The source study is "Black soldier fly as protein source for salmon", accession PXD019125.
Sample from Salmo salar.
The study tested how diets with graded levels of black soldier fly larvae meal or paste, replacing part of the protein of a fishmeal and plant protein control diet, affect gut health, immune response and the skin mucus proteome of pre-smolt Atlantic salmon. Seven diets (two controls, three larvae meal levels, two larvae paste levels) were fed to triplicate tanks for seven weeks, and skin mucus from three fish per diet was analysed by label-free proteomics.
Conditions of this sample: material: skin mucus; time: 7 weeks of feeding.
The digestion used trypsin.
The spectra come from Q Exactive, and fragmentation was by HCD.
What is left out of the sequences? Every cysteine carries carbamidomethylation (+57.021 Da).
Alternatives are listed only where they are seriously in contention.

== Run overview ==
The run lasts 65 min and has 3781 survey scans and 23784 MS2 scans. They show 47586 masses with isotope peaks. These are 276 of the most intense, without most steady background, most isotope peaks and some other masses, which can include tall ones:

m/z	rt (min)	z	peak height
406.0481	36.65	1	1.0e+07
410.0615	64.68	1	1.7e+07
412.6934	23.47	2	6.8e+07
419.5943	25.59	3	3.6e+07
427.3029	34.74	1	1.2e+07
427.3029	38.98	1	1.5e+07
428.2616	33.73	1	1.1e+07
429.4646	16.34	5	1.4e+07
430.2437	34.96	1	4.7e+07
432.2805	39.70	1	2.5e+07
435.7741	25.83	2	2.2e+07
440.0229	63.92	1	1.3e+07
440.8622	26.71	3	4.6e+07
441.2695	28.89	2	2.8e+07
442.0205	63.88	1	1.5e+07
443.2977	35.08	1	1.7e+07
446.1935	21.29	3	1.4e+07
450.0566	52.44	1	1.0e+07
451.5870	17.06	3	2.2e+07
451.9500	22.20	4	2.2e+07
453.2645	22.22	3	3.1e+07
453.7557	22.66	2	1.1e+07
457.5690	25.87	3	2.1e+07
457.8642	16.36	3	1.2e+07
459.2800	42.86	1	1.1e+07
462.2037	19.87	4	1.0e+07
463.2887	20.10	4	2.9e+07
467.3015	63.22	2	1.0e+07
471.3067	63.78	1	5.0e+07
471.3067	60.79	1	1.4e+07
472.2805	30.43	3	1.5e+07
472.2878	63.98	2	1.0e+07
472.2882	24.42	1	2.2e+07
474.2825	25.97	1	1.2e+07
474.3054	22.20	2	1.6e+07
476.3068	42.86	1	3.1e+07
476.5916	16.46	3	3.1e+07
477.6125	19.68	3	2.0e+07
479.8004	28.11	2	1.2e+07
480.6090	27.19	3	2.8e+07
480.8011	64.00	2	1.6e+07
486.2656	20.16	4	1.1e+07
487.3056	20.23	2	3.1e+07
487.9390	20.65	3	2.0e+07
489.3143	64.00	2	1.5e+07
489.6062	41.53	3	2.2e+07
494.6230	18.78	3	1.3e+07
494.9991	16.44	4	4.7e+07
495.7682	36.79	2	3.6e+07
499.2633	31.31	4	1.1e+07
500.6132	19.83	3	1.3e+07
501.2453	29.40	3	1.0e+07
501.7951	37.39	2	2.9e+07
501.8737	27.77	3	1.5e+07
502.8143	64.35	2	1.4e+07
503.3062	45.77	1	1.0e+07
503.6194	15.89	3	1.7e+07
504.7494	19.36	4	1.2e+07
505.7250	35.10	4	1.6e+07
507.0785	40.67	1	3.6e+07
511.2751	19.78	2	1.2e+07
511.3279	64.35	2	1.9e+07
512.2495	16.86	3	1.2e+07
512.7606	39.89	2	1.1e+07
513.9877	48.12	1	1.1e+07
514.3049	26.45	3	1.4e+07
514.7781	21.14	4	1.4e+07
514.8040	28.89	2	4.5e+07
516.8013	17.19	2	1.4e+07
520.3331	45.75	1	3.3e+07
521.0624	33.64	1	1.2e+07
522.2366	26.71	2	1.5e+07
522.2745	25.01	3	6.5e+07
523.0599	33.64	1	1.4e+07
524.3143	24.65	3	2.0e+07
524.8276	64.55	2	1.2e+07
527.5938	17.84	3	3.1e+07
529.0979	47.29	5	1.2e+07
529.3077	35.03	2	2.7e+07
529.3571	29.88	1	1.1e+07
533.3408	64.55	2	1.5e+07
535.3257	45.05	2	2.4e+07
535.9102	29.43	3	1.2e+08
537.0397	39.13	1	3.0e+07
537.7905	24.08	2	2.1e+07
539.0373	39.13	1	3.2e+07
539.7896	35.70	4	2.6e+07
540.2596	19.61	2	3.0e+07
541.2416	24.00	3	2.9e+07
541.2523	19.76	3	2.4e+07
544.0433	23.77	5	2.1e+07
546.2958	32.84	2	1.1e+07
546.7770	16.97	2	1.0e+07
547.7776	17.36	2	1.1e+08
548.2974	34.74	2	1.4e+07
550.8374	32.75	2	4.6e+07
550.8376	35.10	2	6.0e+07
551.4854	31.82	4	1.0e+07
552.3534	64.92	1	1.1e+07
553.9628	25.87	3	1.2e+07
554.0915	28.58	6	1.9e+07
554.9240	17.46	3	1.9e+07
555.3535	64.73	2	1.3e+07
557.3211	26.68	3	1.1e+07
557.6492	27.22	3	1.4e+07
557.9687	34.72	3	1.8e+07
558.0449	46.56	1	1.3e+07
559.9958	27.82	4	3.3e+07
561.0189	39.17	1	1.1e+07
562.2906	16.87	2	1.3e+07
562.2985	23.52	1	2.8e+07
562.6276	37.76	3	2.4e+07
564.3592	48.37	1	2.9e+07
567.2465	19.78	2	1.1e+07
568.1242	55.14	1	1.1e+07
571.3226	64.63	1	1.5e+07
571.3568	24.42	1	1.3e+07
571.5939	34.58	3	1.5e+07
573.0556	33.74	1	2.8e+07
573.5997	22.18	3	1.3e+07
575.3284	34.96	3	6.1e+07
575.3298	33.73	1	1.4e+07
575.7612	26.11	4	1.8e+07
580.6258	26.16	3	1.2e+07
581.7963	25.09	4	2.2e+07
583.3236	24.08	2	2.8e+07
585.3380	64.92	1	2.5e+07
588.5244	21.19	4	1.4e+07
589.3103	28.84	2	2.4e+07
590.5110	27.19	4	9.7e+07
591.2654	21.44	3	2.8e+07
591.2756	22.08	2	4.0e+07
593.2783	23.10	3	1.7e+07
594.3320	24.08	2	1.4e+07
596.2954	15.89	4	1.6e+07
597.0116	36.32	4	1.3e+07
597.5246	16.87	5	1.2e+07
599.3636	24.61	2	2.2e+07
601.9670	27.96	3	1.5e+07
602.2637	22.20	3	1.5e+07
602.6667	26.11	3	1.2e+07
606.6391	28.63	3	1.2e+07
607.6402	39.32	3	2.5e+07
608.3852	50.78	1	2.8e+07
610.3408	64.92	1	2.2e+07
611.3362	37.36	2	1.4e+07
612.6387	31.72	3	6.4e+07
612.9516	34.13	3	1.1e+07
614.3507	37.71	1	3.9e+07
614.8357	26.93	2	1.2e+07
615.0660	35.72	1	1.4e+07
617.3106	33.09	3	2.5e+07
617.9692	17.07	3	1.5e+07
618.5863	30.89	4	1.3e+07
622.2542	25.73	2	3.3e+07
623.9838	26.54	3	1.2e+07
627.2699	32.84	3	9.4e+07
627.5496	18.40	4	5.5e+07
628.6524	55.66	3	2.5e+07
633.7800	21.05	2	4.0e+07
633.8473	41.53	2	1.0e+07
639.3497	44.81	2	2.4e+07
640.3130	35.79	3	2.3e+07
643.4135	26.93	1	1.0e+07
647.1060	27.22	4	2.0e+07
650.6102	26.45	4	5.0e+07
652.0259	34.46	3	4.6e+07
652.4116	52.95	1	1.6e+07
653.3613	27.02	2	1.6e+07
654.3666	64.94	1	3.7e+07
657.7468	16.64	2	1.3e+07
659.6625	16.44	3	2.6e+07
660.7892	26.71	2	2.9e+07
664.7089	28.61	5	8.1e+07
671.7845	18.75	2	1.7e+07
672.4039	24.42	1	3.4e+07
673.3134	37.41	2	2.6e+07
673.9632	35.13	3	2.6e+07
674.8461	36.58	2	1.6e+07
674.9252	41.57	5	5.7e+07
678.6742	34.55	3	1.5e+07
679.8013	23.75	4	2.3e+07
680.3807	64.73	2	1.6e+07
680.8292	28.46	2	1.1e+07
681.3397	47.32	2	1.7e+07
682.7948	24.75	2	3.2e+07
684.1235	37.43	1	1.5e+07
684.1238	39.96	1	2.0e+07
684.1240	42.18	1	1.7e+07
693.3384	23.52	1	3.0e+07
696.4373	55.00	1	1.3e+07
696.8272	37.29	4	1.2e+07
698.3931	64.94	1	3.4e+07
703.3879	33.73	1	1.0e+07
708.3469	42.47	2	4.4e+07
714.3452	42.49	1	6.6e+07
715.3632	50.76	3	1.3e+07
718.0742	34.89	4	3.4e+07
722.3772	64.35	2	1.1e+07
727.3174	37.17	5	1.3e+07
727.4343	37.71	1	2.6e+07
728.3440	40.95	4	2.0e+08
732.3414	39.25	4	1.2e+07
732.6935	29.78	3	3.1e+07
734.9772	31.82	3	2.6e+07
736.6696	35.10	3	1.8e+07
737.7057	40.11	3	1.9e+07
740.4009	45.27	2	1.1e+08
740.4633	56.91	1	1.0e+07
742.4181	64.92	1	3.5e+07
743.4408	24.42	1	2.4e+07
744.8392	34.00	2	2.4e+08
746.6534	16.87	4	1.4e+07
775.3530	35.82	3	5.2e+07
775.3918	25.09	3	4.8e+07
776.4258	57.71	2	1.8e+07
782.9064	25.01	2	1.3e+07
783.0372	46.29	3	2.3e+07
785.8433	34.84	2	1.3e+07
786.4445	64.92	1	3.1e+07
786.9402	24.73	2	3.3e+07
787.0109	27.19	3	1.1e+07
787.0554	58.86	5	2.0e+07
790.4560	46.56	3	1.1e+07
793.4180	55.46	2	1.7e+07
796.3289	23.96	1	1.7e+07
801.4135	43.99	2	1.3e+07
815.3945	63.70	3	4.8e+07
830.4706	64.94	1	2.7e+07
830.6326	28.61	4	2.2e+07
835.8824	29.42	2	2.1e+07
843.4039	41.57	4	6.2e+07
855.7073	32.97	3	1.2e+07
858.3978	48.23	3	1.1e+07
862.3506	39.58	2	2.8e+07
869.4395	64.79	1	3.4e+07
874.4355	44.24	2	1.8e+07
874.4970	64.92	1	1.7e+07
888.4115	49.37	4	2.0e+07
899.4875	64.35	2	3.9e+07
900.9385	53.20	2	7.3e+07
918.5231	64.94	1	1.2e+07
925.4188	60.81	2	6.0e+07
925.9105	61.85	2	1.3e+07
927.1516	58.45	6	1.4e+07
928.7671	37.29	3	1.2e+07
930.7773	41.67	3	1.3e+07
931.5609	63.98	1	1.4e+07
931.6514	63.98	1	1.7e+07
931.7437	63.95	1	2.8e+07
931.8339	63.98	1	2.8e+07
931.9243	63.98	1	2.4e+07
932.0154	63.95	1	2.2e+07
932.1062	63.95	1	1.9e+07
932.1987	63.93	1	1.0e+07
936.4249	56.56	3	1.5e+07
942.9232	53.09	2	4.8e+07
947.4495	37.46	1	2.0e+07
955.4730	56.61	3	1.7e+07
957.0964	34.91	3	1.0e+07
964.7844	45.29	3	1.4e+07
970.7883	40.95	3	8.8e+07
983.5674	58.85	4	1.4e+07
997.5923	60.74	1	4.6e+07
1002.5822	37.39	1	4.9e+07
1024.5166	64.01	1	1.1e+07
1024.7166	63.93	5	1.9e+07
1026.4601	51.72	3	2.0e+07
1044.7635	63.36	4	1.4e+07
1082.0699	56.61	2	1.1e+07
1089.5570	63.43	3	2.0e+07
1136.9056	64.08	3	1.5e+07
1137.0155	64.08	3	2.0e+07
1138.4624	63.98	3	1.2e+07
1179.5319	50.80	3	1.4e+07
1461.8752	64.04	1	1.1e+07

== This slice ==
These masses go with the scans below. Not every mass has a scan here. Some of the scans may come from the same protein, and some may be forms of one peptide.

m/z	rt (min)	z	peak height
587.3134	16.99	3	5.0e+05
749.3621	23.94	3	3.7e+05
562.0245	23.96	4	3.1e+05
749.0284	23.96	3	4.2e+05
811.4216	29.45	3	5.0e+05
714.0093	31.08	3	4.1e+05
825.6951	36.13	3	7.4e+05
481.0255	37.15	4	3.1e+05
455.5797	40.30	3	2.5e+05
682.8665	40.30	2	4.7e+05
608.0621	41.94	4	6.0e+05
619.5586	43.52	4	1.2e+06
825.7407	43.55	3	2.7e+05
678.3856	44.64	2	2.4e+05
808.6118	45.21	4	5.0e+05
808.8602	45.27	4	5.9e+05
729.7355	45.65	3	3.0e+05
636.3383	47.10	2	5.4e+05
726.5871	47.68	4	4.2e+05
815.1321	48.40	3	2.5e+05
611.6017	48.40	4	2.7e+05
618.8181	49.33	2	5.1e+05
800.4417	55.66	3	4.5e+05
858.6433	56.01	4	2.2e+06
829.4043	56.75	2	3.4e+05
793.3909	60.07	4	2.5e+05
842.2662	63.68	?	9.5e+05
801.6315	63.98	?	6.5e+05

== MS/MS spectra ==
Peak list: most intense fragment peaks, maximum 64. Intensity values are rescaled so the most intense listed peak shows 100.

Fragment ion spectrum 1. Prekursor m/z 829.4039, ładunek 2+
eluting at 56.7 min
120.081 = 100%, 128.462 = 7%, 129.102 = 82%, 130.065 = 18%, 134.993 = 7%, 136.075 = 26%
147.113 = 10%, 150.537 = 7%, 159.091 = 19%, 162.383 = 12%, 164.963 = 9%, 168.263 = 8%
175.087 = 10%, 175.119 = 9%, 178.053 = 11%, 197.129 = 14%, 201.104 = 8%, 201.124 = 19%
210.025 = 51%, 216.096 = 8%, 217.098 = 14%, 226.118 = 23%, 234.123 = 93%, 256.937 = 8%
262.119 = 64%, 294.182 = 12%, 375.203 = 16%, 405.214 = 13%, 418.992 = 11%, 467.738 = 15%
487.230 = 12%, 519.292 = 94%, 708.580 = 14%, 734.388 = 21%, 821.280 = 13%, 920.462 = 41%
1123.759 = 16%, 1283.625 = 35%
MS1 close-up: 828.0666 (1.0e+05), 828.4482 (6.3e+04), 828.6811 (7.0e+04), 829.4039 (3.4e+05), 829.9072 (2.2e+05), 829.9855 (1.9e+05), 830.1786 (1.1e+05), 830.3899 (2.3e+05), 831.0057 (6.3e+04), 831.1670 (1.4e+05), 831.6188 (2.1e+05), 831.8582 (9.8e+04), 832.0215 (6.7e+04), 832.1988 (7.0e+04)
Peak identities:
ion	m/z
y1 +K	147.113
y2 +F	294.182
y4 +PQ	519.292
y6 +TN	734.388
y7 +W	920.462
b2 +NF	262.119
b3 +I	375.203
y1-H2O	129.102
y3-NH3	405.214
a2	234.123
int TN	216.096
int PQ	226.118
int NPQF	487.230
immonium F	120.081
immonium W	159.091
Peptide: NFIDTFWTNPQFK [near certain, 99%]
From: Calpain-9 (LOC106587445, A0A1S3PUI5)

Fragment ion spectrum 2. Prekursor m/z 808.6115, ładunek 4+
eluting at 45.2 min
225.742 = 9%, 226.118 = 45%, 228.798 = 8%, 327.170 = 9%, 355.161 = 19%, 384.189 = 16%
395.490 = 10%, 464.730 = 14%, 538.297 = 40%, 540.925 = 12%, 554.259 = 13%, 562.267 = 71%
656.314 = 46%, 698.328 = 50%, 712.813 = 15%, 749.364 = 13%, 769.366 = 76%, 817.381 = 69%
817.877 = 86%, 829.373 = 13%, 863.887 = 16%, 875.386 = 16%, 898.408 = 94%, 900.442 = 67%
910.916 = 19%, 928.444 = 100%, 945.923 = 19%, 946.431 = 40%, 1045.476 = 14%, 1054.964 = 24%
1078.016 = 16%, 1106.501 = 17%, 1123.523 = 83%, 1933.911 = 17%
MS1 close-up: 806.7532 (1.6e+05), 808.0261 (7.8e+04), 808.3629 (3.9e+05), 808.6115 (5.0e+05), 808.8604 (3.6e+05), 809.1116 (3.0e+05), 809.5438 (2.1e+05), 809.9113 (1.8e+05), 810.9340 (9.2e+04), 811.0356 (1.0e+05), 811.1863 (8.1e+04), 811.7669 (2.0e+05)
Peak identities:
ion	m/z
y4	538.297
y5 +C	698.328
y6 +A	769.366
y7 +E	898.408
y9 +PQ	1123.523
y9++	562.267
b8	928.444
b8++	464.730
b12++	656.314
b13++ +W	749.364
b14++ +C	829.373
b16++ +SF	946.431
y9-NH3	1106.501
b15-H2O++	863.887
int PQ	226.118
int PQE	355.161
int PTAN	384.189
Peptide: AFMDRHGIPTANWCSFTDPQEACSYIR as its M+1 isotope [very likely, 90%]
From: Trifunctional purine biosynthetic protein adenosine-3 (gart, A0A1S3MUM9)

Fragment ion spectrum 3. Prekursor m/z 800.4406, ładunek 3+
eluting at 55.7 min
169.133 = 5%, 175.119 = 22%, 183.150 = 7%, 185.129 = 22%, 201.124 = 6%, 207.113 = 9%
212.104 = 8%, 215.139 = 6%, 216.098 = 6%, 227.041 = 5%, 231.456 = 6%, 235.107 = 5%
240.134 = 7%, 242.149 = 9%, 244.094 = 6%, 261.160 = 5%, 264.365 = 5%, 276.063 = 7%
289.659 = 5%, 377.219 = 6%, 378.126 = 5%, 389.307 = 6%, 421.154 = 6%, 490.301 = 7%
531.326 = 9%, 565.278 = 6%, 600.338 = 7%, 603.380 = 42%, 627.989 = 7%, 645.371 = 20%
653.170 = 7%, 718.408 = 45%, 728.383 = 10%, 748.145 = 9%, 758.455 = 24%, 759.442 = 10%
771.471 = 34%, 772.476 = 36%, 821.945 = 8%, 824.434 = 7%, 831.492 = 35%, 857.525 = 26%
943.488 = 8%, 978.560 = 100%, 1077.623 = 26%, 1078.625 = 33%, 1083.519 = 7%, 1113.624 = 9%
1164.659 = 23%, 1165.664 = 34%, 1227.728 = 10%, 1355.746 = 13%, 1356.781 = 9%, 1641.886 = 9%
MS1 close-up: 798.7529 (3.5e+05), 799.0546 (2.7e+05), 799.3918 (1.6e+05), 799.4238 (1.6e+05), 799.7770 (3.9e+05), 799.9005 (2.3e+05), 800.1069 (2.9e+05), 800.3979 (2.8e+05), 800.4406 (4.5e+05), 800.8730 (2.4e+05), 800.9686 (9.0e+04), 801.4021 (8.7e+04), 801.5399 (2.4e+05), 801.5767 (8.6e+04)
Peak identities:
ion	m/z
y1 +R	175.119
y5	531.326
y6 +N	645.371
y7 +L	758.455
y8 +V	857.525
y10 +QQ	1113.624
y12 +EL	1355.746
b2 +IA	185.129
b3 +G	242.149
Peptide: IAGSDQAISAKELQQVLNGVLSR as its M+2 isotope [very likely, 85%]
From: Calpain-9 (LOC106587445, A0A1S3PUI5)

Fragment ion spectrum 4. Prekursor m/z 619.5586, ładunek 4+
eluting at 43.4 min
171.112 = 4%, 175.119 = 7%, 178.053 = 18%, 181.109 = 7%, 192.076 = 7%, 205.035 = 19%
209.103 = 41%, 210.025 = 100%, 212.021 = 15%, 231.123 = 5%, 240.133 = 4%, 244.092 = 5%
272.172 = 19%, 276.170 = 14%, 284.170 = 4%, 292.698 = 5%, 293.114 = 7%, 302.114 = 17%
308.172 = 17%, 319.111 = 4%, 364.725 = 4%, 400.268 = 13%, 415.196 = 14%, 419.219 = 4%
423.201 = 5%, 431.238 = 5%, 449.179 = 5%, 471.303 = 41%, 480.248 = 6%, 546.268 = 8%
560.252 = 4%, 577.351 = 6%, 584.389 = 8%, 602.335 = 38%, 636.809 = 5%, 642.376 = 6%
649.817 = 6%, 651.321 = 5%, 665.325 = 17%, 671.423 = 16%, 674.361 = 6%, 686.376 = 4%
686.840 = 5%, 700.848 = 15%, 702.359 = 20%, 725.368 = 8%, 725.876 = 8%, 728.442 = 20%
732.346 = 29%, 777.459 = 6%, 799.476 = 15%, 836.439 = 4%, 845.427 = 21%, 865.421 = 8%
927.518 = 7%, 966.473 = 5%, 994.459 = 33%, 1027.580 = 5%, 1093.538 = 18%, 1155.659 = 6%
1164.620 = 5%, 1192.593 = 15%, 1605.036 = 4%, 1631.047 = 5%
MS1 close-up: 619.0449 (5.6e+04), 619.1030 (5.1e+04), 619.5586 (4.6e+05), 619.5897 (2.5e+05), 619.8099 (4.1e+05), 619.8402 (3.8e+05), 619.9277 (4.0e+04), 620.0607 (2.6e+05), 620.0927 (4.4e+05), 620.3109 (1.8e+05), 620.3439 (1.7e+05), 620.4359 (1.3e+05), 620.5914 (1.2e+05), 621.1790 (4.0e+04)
Peak identities:
ion	m/z
y2 +KH	284.170
y3 +F	431.238
y4 +D	546.268
y5 +W	732.346
y6 +L	845.427
b2 +AH	209.103
b3 +V	308.172
b4 +D	423.201
b12++	636.809
b13++ +G	665.325
b14++ +A	700.848
a2	181.109
int DGA	244.092
int LWD	415.196
int WDF	449.179
Peptide: AHVDKYSSVGLDGAMVLWDFKH [near certain, 99%]
From: Actin-related protein 2/3 complex subunit 1A-A (zgc:86896, A0ABM3EL54)

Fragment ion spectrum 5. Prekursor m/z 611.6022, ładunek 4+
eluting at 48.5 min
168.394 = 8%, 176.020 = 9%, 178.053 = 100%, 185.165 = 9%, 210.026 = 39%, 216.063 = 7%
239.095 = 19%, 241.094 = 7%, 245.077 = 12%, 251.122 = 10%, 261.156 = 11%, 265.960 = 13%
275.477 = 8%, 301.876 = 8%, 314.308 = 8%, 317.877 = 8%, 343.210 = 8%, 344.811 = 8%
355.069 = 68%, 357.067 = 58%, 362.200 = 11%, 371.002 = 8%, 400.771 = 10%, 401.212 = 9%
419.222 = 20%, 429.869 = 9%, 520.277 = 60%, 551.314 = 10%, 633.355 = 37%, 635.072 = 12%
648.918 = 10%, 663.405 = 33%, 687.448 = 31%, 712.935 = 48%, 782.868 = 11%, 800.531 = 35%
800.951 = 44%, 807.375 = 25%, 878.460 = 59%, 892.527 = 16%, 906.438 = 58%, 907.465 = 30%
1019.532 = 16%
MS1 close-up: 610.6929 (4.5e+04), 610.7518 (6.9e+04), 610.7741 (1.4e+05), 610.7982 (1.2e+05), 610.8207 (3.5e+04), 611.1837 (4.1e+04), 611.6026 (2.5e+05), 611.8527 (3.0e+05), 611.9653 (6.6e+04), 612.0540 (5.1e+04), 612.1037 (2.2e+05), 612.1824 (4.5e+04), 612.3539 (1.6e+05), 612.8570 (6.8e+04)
Peak identities:
ion	m/z
y3 +GGK	261.156
y4 +T	362.200
y5 +G	419.222
y6 +T	520.277
y7 +I	633.355
y13++	663.405
y14++ +V	712.935
b7	807.375
b8 +V	906.438
b9 +I	1019.532
b14++	800.951
y5-H2O	401.212
a2	251.122
Peptide: MFLRGDSVIVVLRNPLITGTGGK [very likely, 90%]
From: Small nuclear ribonucleoprotein Sm D2 (SMD2, B9EP67)

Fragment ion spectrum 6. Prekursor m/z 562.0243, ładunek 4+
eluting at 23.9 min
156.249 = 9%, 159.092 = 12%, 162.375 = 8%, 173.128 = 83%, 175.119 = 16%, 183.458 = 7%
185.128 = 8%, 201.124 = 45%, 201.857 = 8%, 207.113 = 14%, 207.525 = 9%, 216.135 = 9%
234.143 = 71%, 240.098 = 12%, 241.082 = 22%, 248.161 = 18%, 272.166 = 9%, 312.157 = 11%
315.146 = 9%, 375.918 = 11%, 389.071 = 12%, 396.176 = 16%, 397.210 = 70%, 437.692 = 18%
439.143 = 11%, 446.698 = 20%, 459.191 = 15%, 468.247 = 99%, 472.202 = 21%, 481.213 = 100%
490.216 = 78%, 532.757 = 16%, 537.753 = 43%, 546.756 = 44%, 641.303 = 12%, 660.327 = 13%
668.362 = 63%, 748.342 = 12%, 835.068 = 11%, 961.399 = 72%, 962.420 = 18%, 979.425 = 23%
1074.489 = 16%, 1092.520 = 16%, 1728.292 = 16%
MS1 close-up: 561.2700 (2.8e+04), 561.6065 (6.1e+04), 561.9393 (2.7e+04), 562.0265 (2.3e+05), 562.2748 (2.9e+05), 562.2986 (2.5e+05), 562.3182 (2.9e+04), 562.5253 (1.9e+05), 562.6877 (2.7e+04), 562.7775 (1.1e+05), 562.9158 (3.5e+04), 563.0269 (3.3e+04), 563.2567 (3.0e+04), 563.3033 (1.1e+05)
Peak identities:
ion	m/z
y2 +SK	234.143
y3 +Y	397.210
y4 +A	468.247
y6 +SI	668.362
b2 +SL	201.124
b7++	396.176
b8++ +T	446.698
b9 +S	979.425
b9++	490.216
b10 +L	1092.520
b10++	546.756
b12++ +VQ	660.327
y2-H2O	216.135
b8-H2O++	437.692
b9-H2O	961.399
b9-H2O++	481.213
b10-H2O	1074.489
b10-H2O++	537.753
a2	173.128
int IA	185.128
Peptide: SLSHHNDTSLVQEESIAYSK [near certain, 99%]
From: Aerolysin-like protein (LOC106566390, A0ABM3CQM2)

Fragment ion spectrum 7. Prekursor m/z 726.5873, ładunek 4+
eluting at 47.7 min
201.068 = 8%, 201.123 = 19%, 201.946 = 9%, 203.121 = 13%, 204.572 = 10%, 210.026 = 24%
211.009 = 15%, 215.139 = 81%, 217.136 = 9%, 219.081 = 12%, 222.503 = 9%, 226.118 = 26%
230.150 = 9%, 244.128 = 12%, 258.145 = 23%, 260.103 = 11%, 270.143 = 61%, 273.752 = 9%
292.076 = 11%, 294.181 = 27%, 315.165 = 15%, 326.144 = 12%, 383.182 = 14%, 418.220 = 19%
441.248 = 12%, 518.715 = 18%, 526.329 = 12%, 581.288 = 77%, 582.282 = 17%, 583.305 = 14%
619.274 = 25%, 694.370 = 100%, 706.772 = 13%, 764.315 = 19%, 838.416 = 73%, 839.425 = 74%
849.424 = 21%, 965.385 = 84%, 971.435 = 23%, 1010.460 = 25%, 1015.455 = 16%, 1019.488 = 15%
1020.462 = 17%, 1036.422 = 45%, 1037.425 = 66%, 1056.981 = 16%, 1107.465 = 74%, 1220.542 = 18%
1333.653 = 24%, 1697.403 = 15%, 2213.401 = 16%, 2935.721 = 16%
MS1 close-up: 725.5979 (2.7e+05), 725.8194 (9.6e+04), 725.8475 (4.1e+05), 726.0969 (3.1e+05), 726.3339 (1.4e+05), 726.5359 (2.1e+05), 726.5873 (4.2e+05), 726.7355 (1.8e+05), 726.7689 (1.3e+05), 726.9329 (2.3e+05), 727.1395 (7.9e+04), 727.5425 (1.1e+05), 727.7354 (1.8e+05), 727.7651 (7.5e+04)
Peak identities:
ion	m/z
y4	619.274
y8	965.385
y9 +A	1036.422
y9++	518.715
y10 +A	1107.465
y11 +L	1220.542
b3-H2O	270.143
int PNN	326.144
y9 iso1	1037.425
Peptide: STVMCLDWHPNNILLAAGSSDFHCR as its M+2 isotope [very likely, 85%]
From: Actin-related protein 2/3 complex subunit 1A-A (zgc:86896, A0ABM3EL54)

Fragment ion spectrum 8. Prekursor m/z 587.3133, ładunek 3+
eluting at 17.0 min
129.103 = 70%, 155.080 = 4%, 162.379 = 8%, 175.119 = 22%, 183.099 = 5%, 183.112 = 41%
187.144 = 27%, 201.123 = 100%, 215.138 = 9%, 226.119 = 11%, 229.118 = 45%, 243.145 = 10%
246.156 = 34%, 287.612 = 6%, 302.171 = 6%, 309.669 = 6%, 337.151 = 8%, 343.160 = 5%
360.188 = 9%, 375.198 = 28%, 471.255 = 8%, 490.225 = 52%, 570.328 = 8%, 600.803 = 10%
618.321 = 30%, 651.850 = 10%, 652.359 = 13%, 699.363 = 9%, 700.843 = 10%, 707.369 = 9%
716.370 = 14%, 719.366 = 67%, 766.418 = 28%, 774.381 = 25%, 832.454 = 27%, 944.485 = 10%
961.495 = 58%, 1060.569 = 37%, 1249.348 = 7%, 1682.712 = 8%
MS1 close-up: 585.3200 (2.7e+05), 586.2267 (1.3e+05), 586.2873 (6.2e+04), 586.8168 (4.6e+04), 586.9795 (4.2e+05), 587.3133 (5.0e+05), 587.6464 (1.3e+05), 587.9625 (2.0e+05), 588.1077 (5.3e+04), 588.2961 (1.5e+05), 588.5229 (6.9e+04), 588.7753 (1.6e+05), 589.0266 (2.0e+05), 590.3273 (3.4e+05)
Peak identities:
ion	m/z
y1 +R	175.119
y2 +A	246.156
y3 +E	375.198
y4 +D	490.225
y5 +K	618.321
y6 +T	719.366
y6++	360.188
y7 +I	832.454
y8 +E	961.495
y9 +V	1060.569
y11++ +NK	651.850
y12++ +E	716.370
b2 +EV	229.118
b6	699.363
y12-H2O++	707.369
a2	201.123
int IT-CO	187.144
int IT	215.138
int NK	243.145
int VEN	343.160
int VENK	471.255
Peptide: EVVENKVEITKDEAR as its M+1 isotope [near certain, 99%]
From: Proteasome subunit beta (PSB4, B5X5F6)

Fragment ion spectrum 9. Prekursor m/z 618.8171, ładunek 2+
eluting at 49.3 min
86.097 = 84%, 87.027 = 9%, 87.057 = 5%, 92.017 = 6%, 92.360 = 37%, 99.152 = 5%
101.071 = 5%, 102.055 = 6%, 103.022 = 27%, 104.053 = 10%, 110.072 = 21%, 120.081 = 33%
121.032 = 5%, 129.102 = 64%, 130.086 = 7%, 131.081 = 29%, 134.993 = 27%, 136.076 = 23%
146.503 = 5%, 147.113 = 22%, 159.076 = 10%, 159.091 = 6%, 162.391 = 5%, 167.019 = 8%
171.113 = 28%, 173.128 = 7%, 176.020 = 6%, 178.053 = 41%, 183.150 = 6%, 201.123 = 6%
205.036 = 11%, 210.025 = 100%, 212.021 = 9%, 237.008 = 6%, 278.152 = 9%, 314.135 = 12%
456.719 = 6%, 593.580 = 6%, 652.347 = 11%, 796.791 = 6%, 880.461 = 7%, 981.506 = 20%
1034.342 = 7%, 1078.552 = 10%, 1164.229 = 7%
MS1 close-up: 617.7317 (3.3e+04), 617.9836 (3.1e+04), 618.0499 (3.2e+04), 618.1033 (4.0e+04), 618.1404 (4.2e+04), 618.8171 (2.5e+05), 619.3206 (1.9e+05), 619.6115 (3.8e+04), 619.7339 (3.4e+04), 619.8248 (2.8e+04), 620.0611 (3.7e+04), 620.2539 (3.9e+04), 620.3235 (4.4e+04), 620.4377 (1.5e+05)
Peak identities:
ion	m/z
y1 +K	147.113
y2 +M	278.152
y5 +FNI	652.347
y7 +DL	880.461
y8 +T	981.506
y9 +P	1078.552
b2 +SA	159.076
y1-H2O	129.102
y1-NH3	130.086
a2	131.081
int PTD	314.135
immonium L/I	86.097
immonium N	87.057
immonium M	104.053
immonium F	120.081
Peptide: SAPTDLFNIMK [near certain, 99%]
From: Calpain-9 (LOC106587445, A0A1S3PUI5)

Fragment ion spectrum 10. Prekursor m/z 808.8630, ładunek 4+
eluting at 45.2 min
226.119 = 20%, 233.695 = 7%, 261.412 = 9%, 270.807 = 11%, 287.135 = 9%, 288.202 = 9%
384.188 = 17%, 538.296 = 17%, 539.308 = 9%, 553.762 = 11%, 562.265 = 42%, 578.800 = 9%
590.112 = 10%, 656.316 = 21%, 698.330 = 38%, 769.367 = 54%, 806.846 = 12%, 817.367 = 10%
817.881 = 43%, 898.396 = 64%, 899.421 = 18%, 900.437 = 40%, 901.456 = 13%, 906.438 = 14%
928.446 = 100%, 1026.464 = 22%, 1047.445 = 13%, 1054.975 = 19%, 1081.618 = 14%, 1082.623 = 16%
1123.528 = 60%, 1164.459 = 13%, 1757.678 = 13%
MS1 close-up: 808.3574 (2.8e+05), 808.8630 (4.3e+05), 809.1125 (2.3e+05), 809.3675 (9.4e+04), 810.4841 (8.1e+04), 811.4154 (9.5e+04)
Peak identities:
ion	m/z
y2 +IR	288.202
y4 +SY	538.296
y5 +C	698.330
y6 +A	769.367
y7 +E	898.396
y8 +Q	1026.464
y9 +P	1123.528
y9++	562.265
b8	928.446
b12++	656.316
int PQ	226.119
int TAN	287.135
int PTAN	384.188
Peptide: AFMDRHGIPTANWCSFTDPQEACSYIR as its M+2 isotope [very likely, 90%]
From: Trifunctional purine biosynthetic protein adenosine-3 (gart, A0A1S3MUM9)

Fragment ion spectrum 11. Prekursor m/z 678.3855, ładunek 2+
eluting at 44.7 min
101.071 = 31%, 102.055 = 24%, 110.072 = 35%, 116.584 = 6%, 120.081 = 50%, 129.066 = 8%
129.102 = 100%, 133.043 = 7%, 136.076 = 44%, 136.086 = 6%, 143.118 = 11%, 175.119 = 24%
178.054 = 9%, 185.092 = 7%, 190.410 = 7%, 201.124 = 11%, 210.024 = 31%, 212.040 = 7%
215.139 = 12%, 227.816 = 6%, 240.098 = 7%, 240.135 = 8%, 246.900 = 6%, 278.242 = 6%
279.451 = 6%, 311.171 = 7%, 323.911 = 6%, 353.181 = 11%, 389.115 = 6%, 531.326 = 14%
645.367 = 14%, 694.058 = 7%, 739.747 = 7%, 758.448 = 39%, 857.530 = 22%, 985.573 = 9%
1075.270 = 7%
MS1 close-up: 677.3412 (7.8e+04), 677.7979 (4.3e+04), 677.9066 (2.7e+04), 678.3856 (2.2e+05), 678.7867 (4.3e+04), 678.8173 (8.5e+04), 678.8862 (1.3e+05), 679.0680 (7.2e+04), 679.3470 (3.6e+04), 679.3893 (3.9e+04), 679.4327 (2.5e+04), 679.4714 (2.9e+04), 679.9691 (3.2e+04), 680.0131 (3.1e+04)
Peak identities:
ion	m/z
y1 +R	175.119
y5	531.326
y6 +N	645.367
y7 +L	758.448
y8 +V	857.530
y9 +Q	985.573
b3-H2O	353.181
a1	102.055
a2	215.139
immonium Q	101.071
Peptide: ELQQVLNGVLSR [near certain, 99%]
From: Calpain-9 (LOC106587445, A0A1S3PUI5)

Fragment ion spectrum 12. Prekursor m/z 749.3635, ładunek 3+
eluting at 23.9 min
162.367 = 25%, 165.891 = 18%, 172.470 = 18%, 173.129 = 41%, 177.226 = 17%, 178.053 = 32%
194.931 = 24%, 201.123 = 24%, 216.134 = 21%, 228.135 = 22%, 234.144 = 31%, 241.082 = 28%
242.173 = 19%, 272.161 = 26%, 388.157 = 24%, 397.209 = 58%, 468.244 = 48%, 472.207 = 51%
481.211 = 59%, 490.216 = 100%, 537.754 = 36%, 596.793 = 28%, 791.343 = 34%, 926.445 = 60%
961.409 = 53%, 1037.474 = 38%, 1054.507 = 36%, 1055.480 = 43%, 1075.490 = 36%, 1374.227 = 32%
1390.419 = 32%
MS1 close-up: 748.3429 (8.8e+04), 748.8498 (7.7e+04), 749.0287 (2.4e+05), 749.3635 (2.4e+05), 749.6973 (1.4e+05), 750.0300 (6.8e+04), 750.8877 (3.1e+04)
Peak identities:
ion	m/z
y2 +SK	234.144
y3 +Y	397.209
y4 +A	468.244
y8	926.445
y9 +Q	1054.507
b2 +SL	201.123
b7	791.343
b9++ +TS	490.216
y2-H2O	216.134
y9-NH3	1037.474
b9-H2O	961.409
b9-H2O++	481.211
b10-NH3	1075.490
b10-H2O++	537.754
a2	173.129
int VQ	228.135
int SIA	272.161
Peptide: SLSHHNDTSLVQEESIAYSK as its M+1 isotope [very likely, 90%]
From: Aerolysin-like protein (LOC106566390, A0ABM3CQM2)

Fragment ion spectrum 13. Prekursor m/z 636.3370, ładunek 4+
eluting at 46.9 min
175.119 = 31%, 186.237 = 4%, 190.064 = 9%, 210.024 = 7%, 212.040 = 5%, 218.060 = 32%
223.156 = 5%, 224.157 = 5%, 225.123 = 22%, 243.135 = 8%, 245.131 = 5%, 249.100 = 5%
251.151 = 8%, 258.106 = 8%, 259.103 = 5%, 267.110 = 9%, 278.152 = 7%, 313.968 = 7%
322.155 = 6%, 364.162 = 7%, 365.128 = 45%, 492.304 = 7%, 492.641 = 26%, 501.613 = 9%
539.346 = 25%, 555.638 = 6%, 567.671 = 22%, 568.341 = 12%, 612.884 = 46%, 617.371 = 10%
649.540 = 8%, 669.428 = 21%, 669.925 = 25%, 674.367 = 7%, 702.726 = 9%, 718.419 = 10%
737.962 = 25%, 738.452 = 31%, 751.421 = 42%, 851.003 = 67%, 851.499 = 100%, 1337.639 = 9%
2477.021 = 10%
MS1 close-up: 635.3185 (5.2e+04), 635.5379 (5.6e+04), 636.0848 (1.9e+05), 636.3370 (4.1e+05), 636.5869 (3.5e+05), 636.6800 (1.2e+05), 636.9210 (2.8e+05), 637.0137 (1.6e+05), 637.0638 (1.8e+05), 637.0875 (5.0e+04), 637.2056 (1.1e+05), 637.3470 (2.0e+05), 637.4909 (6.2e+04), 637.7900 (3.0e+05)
Peak identities:
ion	m/z
y1 +R	175.119
y10++	539.346
y11++ +F	612.884
y12++ +I	669.428
y13++ +H	737.962
y13+++	492.304
y15++ +PE	851.003
y15+++	567.671
y19+++	702.726
b2 +CG	218.060
b3 +F	365.128
a2	190.064
int HI-CO	223.156
int EH-H2O	249.100
int HI	251.151
int GSN	259.103
int EH	267.110
int PEH	364.162
y13+++ iso1	492.641
y12++ iso1	669.925
y15++ iso1	851.499
Peptide: CGFAGSNFPEHIFPALVGRPVIR as its M+1 isotope [very likely, 90%]
From: a variant or close relative of Actin-related protein 2 (ARP2A, C0H9H2)

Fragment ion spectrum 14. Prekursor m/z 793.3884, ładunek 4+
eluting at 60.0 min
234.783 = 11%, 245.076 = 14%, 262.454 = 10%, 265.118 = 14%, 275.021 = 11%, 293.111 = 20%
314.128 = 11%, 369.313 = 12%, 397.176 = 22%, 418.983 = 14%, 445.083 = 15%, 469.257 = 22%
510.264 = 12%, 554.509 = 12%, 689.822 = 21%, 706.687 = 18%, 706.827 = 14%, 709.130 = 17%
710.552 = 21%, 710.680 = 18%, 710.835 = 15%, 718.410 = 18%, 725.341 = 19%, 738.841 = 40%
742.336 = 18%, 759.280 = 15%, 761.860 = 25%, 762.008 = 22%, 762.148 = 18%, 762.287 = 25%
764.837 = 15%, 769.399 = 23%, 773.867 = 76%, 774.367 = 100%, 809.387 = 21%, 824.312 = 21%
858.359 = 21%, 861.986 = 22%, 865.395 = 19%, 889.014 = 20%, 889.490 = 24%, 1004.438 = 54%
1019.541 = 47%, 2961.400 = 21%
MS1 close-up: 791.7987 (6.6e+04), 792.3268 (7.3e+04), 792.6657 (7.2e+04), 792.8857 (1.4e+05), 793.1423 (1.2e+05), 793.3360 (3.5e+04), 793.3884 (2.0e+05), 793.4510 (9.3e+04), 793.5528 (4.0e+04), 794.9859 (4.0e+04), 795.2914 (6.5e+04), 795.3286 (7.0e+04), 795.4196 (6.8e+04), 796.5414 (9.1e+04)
Peak identities:
ion	m/z
y3 +FFR	469.257
y6 +GKD	769.399
y8 +HL	1019.541
y11++ +DED	689.822
y12++ +A	725.341
y13++ +P	773.867
y14++ +A	809.387
y15-NH3++	865.395
y13++ iso1	774.367
Peptide: EGLDLQTIGFALYEAPADEDHLGKDFFR as its M+3 isotope [very likely, 85%]
From: Calpain-9 (LOC106587445, A0A1S3PUI5)

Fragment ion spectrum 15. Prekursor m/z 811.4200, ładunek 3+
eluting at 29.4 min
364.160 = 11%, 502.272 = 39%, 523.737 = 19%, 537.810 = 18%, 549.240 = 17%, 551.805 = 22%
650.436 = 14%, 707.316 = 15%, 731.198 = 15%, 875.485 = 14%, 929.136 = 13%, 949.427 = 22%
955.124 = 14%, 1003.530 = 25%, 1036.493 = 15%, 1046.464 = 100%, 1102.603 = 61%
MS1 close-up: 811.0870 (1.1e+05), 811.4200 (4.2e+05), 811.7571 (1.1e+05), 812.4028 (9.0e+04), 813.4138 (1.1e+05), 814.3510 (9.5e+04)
Peak identities:
ion	m/z
y3 +CGK	364.160
y5 +AN	549.240
y7 +GT	707.316
y10 +GNA	949.427
y11 +P	1046.464
y11++	523.737
b8	875.485
b9 +Q	1003.530
b9++	502.272
b10 +V	1102.603
b10++	551.805
Peptide: LAQSPHIQQVLVAPGNAGTANCGK as its M+1 isotope [very likely, 90%]
From: Trifunctional purine biosynthetic protein adenosine-3 (gart, A0A1S3MUM9)

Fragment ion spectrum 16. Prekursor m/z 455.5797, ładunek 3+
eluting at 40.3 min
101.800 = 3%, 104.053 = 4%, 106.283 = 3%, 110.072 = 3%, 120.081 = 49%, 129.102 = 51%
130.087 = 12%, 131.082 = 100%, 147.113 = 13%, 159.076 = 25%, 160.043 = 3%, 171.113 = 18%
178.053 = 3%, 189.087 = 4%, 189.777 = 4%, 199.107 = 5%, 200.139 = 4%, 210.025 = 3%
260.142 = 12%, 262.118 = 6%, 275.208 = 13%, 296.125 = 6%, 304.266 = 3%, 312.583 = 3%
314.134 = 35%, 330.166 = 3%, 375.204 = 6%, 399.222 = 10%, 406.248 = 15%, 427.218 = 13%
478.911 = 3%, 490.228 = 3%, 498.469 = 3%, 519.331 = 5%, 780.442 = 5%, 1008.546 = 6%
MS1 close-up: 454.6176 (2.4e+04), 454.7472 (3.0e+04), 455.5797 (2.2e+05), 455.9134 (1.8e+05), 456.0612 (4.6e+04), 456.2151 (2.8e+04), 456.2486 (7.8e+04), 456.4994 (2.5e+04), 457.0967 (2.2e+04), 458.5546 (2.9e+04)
Against scan 9, the neutral mass is about 128.10 Da heavier. Recurring here: scan 9's b2 and y1. Shifted by that mass: scan 9's y2 to 406.248 (y3 here), y5 to 780.442 (y6 here), y7 to 1008.546 (y8 here).
Peak identities:
ion	m/z
y1 +K	147.113
y2 +K	275.208
y3 +M	406.248
y4 +I	519.331
y6 +FN	780.442
y8 +DL	1008.546
b2 +SA	159.076
y1-H2O	129.102
y1-NH3	130.087
a2	131.082
int PT-CO	171.113
int PT	199.107
int MK	260.142
int FN	262.118
int PTD-H2O	296.125
int PTD	314.134
int TDL	330.166
int LFN	375.204
int PTDL	427.218
int DLFN	490.228
immonium M	104.053
immonium F	120.081
Peptide: SAPTDLFNIMKK [near certain, 99%]
From: Calpain-9 (LOC106587445, A0A1S3PUI5)

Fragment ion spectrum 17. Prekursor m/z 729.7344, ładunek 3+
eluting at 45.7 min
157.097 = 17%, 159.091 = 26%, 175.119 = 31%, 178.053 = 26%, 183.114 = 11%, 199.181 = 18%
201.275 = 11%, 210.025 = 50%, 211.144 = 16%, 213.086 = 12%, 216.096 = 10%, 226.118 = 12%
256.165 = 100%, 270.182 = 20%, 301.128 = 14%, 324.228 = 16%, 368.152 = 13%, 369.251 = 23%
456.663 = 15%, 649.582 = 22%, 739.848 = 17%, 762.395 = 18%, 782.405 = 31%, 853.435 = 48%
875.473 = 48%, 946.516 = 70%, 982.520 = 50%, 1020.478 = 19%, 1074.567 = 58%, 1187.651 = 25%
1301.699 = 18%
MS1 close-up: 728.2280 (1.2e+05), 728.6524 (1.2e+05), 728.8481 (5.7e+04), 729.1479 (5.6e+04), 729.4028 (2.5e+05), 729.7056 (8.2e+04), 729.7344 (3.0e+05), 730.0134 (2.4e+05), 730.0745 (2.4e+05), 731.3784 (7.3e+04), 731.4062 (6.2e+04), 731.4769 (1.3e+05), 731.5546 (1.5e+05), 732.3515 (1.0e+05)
Peak identities:
ion	m/z
y1 +R	175.119
y6	762.395
y7 +L	875.473
y8 +A	946.516
y9 +Q	1074.567
y10 +L	1187.651
y16++	853.435
b2 +VG	157.097
b3 +V	256.165
b4 +L	369.251
b11-H2O	982.520
int GTG	216.096
int GVL	270.182
Peptide: VGVLISGTGTN(deam)LQALMEQAKR [likely, 65%] or VGVLISGTGTNLQALMEQAKR as its M+1 isotope [long shot, 25%]
From: Trifunctional purine biosynthetic protein adenosine-3 (gart, A0A1S3MUM9)

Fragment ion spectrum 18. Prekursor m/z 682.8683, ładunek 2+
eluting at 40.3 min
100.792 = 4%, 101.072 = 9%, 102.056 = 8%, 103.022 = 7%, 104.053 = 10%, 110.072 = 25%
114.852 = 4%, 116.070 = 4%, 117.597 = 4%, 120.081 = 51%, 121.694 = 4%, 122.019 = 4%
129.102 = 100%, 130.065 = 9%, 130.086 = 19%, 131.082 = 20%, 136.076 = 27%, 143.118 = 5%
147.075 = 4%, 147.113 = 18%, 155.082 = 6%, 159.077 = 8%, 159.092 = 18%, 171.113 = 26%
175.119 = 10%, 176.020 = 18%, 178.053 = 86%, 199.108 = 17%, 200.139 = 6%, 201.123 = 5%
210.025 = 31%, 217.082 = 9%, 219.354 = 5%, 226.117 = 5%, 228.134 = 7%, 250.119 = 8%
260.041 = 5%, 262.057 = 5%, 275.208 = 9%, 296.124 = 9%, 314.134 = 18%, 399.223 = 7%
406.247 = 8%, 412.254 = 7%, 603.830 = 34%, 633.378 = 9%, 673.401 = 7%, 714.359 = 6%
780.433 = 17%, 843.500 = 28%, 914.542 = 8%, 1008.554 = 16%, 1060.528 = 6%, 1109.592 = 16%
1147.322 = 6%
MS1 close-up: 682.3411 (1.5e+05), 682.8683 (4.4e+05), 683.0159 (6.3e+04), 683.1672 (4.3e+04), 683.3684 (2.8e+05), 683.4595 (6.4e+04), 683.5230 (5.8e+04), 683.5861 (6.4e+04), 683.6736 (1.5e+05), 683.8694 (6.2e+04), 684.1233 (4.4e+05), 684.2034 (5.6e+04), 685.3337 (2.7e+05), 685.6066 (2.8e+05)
The same neutral mass as scan 16, at another charge and at about the same time. Shared peaks include scan 16's b2, y1, y2, y3 and y8.
Peak identities:
ion	m/z
y1 +K	147.113
y2 +K	275.208
y3 +M	406.247
y5 +NI	633.378
y8 +DLF	1008.554
y9 +T	1109.592
y10++ +P	603.830
b2 +SA	159.077
y1-H2O	129.102
y1-NH3	130.086
a2	131.082
a3	228.134
int PTD-H2O	296.124
int PTD	314.134
immonium M	104.053
immonium F	120.081
Peptide: SAPTDLFNIMKK [near certain, 99%]
From: Calpain-9 (LOC106587445, A0A1S3PUI5)

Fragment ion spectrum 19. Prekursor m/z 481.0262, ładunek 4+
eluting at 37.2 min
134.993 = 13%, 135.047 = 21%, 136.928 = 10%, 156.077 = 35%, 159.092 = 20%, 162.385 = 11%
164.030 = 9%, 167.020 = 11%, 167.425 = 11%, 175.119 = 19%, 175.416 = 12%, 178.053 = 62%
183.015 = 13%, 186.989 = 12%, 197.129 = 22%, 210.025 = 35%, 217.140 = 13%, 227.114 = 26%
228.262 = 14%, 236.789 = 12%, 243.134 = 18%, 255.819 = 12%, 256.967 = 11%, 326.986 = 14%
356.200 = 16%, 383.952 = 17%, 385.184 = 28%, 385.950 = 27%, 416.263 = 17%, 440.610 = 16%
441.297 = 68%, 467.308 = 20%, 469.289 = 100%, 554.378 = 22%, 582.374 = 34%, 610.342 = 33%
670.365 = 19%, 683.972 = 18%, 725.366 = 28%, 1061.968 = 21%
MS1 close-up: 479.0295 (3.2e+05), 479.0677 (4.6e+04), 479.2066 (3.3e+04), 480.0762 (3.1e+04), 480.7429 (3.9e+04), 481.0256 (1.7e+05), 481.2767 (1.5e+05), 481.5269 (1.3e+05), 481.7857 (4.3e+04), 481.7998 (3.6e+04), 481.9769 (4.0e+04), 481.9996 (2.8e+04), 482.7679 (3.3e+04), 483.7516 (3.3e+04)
Peak identities:
ion	m/z
y1 +R	175.119
y4 +IAG	416.263
y6 +GH	610.342
y7 +D	725.366
y12++	670.365
b4	356.200
b5 +L	469.289
b6 +I	582.374
a5	441.297
a6	554.378
Peptide: RAAGLILEMIKDGHIAGR [very likely, 90%]
From: RuvB-like helicase (ruvbl2, A0A1S3RHE4)

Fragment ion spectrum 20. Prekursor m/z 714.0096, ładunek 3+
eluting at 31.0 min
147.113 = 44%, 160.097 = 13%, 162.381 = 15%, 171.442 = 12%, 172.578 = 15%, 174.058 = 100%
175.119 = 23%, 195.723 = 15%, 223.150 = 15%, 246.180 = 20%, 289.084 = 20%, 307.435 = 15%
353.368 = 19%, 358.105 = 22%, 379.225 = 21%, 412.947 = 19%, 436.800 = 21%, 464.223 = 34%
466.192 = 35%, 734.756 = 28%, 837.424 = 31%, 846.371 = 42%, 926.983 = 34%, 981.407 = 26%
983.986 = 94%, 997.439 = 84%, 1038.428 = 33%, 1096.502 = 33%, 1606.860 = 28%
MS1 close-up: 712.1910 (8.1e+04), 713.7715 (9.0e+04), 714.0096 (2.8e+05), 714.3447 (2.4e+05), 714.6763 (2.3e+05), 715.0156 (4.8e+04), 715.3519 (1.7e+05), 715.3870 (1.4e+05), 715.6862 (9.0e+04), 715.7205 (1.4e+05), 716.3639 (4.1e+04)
Peak identities:
ion	m/z
y1 +K	147.113
y2 +V	246.180
y9	997.439
y10 +V	1096.502
y18++	983.986
b1 +(ac)-M	174.058
b2 +D	289.084
b7	846.371
b3-H2O	358.105
b8-H2O++	464.223
Peptide: (ac)-MDSEGRKVVVCDNGTGFVK [very likely, 90%]
From: Actin-related protein 2 (ARP2A, C0H9H2) (or a close relative)

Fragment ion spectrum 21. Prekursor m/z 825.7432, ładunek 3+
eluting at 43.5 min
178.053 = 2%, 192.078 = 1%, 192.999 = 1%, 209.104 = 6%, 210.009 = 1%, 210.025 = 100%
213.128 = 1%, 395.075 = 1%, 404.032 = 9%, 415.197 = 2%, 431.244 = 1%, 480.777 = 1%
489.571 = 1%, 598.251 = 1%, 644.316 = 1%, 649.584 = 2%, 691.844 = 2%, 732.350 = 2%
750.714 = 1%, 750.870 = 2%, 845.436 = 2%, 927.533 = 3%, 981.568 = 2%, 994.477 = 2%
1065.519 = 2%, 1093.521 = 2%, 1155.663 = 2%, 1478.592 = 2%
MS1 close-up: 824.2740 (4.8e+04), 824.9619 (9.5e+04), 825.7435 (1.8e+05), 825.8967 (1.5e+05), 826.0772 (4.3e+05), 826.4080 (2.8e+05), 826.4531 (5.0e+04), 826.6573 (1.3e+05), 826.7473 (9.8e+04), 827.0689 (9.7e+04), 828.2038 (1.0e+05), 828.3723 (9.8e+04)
The same neutral mass as scan 4, at another charge and at about the same time. Shared peaks include scan 4's b2, y3, y5 and y6.
Peak identities:
ion	m/z
y3 +FKH	431.244
y5 +WD	732.350
y6 +L	845.436
b2 +AH	209.104
b14-H2O++	691.844
Peptide: AHVDKYSSVGLDGAMVLWDFKH [toss-up, 60%]
From: Actin-related protein 2/3 complex subunit 1A-A (zgc:86896, A0ABM3EL54), if the peptide is right

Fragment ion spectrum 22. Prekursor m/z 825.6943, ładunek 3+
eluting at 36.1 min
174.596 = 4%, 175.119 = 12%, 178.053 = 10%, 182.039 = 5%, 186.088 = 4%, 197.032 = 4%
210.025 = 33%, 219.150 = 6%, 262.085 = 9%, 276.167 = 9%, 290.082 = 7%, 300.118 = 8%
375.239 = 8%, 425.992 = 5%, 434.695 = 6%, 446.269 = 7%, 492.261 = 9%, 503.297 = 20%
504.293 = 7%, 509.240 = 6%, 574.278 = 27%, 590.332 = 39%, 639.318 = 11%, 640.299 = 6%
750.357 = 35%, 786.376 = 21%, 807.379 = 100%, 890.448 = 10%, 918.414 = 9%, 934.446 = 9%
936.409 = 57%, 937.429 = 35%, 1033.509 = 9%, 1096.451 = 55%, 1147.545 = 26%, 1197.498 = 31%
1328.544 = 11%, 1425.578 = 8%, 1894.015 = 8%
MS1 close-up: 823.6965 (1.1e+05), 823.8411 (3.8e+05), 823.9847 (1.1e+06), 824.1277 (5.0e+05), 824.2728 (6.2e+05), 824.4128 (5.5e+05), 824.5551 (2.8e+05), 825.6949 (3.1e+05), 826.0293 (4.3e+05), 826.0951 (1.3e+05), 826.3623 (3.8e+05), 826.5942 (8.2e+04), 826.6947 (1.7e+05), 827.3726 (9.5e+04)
Peak identities:
ion	m/z
y1 +R	175.119
y2 +T	276.167
y3 +V	375.239
y4 +A	446.269
y5 +G	503.297
y6 +S	590.332
y7 +C	750.357
y8 +G	807.379
y9 +E	936.409
y10 +C	1096.451
y11 +T	1197.498
y12 +M	1328.544
b5	639.318
b6 +F	786.376
b9 +FVD	1147.545
b9++	574.278
y9-H2O	918.414
y13-H2O	1425.578
b4-H2O	492.261
int TC	262.085
int CE	290.082
int FFVD	509.240
Peptide: (ac)-TTKHEFFVDMTCEGCSGAVTR [near certain, 98%]
From: Copper transport protein ATOX1 (ATOX1, B5X5H6)

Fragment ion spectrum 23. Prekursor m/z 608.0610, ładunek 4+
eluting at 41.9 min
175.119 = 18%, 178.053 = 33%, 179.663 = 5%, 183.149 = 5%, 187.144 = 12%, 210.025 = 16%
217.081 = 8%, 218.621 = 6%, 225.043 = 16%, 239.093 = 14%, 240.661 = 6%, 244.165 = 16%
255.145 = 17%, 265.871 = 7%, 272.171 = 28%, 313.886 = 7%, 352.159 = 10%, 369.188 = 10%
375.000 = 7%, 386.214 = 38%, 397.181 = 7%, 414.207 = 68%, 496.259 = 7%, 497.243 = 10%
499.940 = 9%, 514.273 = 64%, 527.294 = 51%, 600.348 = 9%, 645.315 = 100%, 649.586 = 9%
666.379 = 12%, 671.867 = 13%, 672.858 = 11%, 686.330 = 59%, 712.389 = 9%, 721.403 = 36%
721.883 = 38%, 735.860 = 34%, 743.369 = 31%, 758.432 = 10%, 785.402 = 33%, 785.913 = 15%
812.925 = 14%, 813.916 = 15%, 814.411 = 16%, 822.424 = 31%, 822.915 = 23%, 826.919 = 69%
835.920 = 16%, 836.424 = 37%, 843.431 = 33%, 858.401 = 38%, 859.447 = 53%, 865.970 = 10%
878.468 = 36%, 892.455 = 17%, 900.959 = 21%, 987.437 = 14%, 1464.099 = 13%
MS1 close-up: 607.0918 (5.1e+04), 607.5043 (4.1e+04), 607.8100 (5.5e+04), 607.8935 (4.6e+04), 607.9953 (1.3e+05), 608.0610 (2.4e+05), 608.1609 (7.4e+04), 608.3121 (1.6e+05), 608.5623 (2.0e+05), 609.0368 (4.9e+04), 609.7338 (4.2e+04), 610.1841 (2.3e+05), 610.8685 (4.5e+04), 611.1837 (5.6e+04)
Peak identities:
ion	m/z
y1 +R	175.119
y2 +P	272.171
y3 +N	386.214
y4 +Q	514.273
y5 +M	645.315
y7 +TI	859.447
y11++	671.867
y12++ +V	721.403
y13++ +E	785.913
y14++ +D	843.431
y15++ +D	900.959
b4	414.207
b5 +L	527.294
b7 +TD	743.369
b8 +D	858.401
b9 +E	987.437
b12++ +VER	686.330
b13++ +V	735.860
b14++ +V	785.402
b15++ +T	835.920
b16++ +I	892.455
y2-NH3	255.145
y3-NH3	369.188
y4-H2O	496.259
y4-NH3	497.243
y12-H2O++	712.389
b4-NH3	397.181
b15-H2O++	826.919
int TD	217.081
b15++ iso1	836.424
Peptide: RAGELTDDEVERVVTIMQNPR as its M+1 isotope [near certain, 99%]
From: Small ribosomal subunit protein uS13 (RPS18, A7KIL2)

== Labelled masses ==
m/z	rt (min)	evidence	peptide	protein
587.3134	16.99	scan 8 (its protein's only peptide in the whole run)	EVVENKVEITKDEAR as its M+1 isotope	PSB4 (rests on one peptide)
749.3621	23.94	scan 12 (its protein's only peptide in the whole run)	SLSHHNDTSLVQEESIAYSK as its M+1 isotope	Aerolysin-like protein (A0ABM3CQM2) (rests on one peptide)
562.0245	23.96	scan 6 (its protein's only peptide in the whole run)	SLSHHNDTSLVQEESIAYSK	Aerolysin-like protein (A0ABM3CQM2) (rests on one peptide)
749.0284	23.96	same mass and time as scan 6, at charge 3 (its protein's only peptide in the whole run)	SLSHHNDTSLVQEESIAYSK	Aerolysin-like protein (A0ABM3CQM2) (rests on one peptide)
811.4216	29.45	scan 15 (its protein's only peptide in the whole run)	LAQSPHIQQVLVAPGNAGTANCGK as its M+1 isotope	gart (rests on one peptide)
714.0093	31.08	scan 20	(ac)-MDSEGRKVVVCDNGTGFVK	ARP2A (or a close relative)
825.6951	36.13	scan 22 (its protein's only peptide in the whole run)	(ac)-TTKHEFFVDMTCEGCSGAVTR	ATOX1 (rests on one peptide)
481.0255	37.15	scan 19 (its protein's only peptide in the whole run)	RAAGLILEMIKDGHIAGR	ruvbl2 (rests on one peptide)
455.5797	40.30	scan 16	SAPTDLFNIMKK	Calpain-9 (A0A1S3PUI5)
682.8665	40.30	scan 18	SAPTDLFNIMKK	Calpain-9 (A0A1S3PUI5)
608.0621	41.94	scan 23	RAGELTDDEVERVVTIMQNPR as its M+1 isotope	RPS18
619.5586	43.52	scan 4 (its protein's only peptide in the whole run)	AHVDKYSSVGLDGAMVLWDFKH	Actin-related protein 2/3 complex subunit 1A-A (A0ABM3EL54) (rests on one peptide)
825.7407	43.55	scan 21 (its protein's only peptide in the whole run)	AHVDKYSSVGLDGAMVLWDFKH (uncertain)	Actin-related protein 2/3 complex subunit 1A-A (A0ABM3EL54), if the peptide is right (rests on one peptide)
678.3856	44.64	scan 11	ELQQVLNGVLSR	Calpain-9 (A0A1S3PUI5)
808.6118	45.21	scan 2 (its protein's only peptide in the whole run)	AFMDRHGIPTANWCSFTDPQEACSYIR as its M+1 isotope	gart (rests on one peptide)
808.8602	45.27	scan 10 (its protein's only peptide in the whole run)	AFMDRHGIPTANWCSFTDPQEACSYIR as its M+2 isotope	gart (rests on one peptide)
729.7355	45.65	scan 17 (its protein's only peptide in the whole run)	VGVLISGTGTN(deam)LQALMEQAKR (uncertain)	gart (rests on one peptide)
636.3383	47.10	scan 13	CGFAGSNFPEHIFPALVGRPVIR as its M+1 isotope	a variant or close relative of ARP2A
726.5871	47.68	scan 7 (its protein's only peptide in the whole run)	STVMCLDWHPNNILLAAGSSDFHCR as its M+2 isotope	Actin-related protein 2/3 complex subunit 1A-A (A0ABM3EL54) (rests on one peptide)
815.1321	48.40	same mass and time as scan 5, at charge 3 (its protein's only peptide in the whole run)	MFLRGDSVIVVLRNPLITGTGGK	SMD2 (rests on one peptide)
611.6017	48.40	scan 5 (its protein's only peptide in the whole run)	MFLRGDSVIVVLRNPLITGTGGK	SMD2 (rests on one peptide)
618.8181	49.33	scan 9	SAPTDLFNIMK	Calpain-9 (A0A1S3PUI5)
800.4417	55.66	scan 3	IAGSDQAISAKELQQVLNGVLSR as its M+2 isotope	Calpain-9 (A0A1S3PUI5)
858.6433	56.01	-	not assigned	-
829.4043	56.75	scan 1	NFIDTFWTNPQFK	Calpain-9 (A0A1S3PUI5)
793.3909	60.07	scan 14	EGLDLQTIGFALYEAPADEDHLGKDFFR as its M+3 isotope	Calpain-9 (A0A1S3PUI5)
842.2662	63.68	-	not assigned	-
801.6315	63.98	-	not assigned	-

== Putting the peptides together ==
- Scans 1, 3, 9, 11, 14, 16 and 18: 6 peptides of Calpain-9 (LOC106587445, A0A1S3PUI5). These scans cover residues 197-208, 355-367, 397-424 and 516-538 of its 676 residues.
- Scans 2, 10, 15 and 17: 3 peptides of Trifunctional purine biosynthetic protein adenosine-3 (gart, A0A1S3MUM9). These scans cover residues 21-44, 112-138 and 818-838 of its 1020 residues.
- Scans 4 and 7: 2 peptides of Actin-related protein 2/3 complex subunit 1A-A (zgc:86896, A0ABM3EL54). These scans cover residues 143-167 and 335-356 of its 356 residues. Scan 21 may belong here too.
- Scans 13 and 20: 2 peptides of Actin-related protein 2 (ARP2A, C0H9H2) or of its close relatives.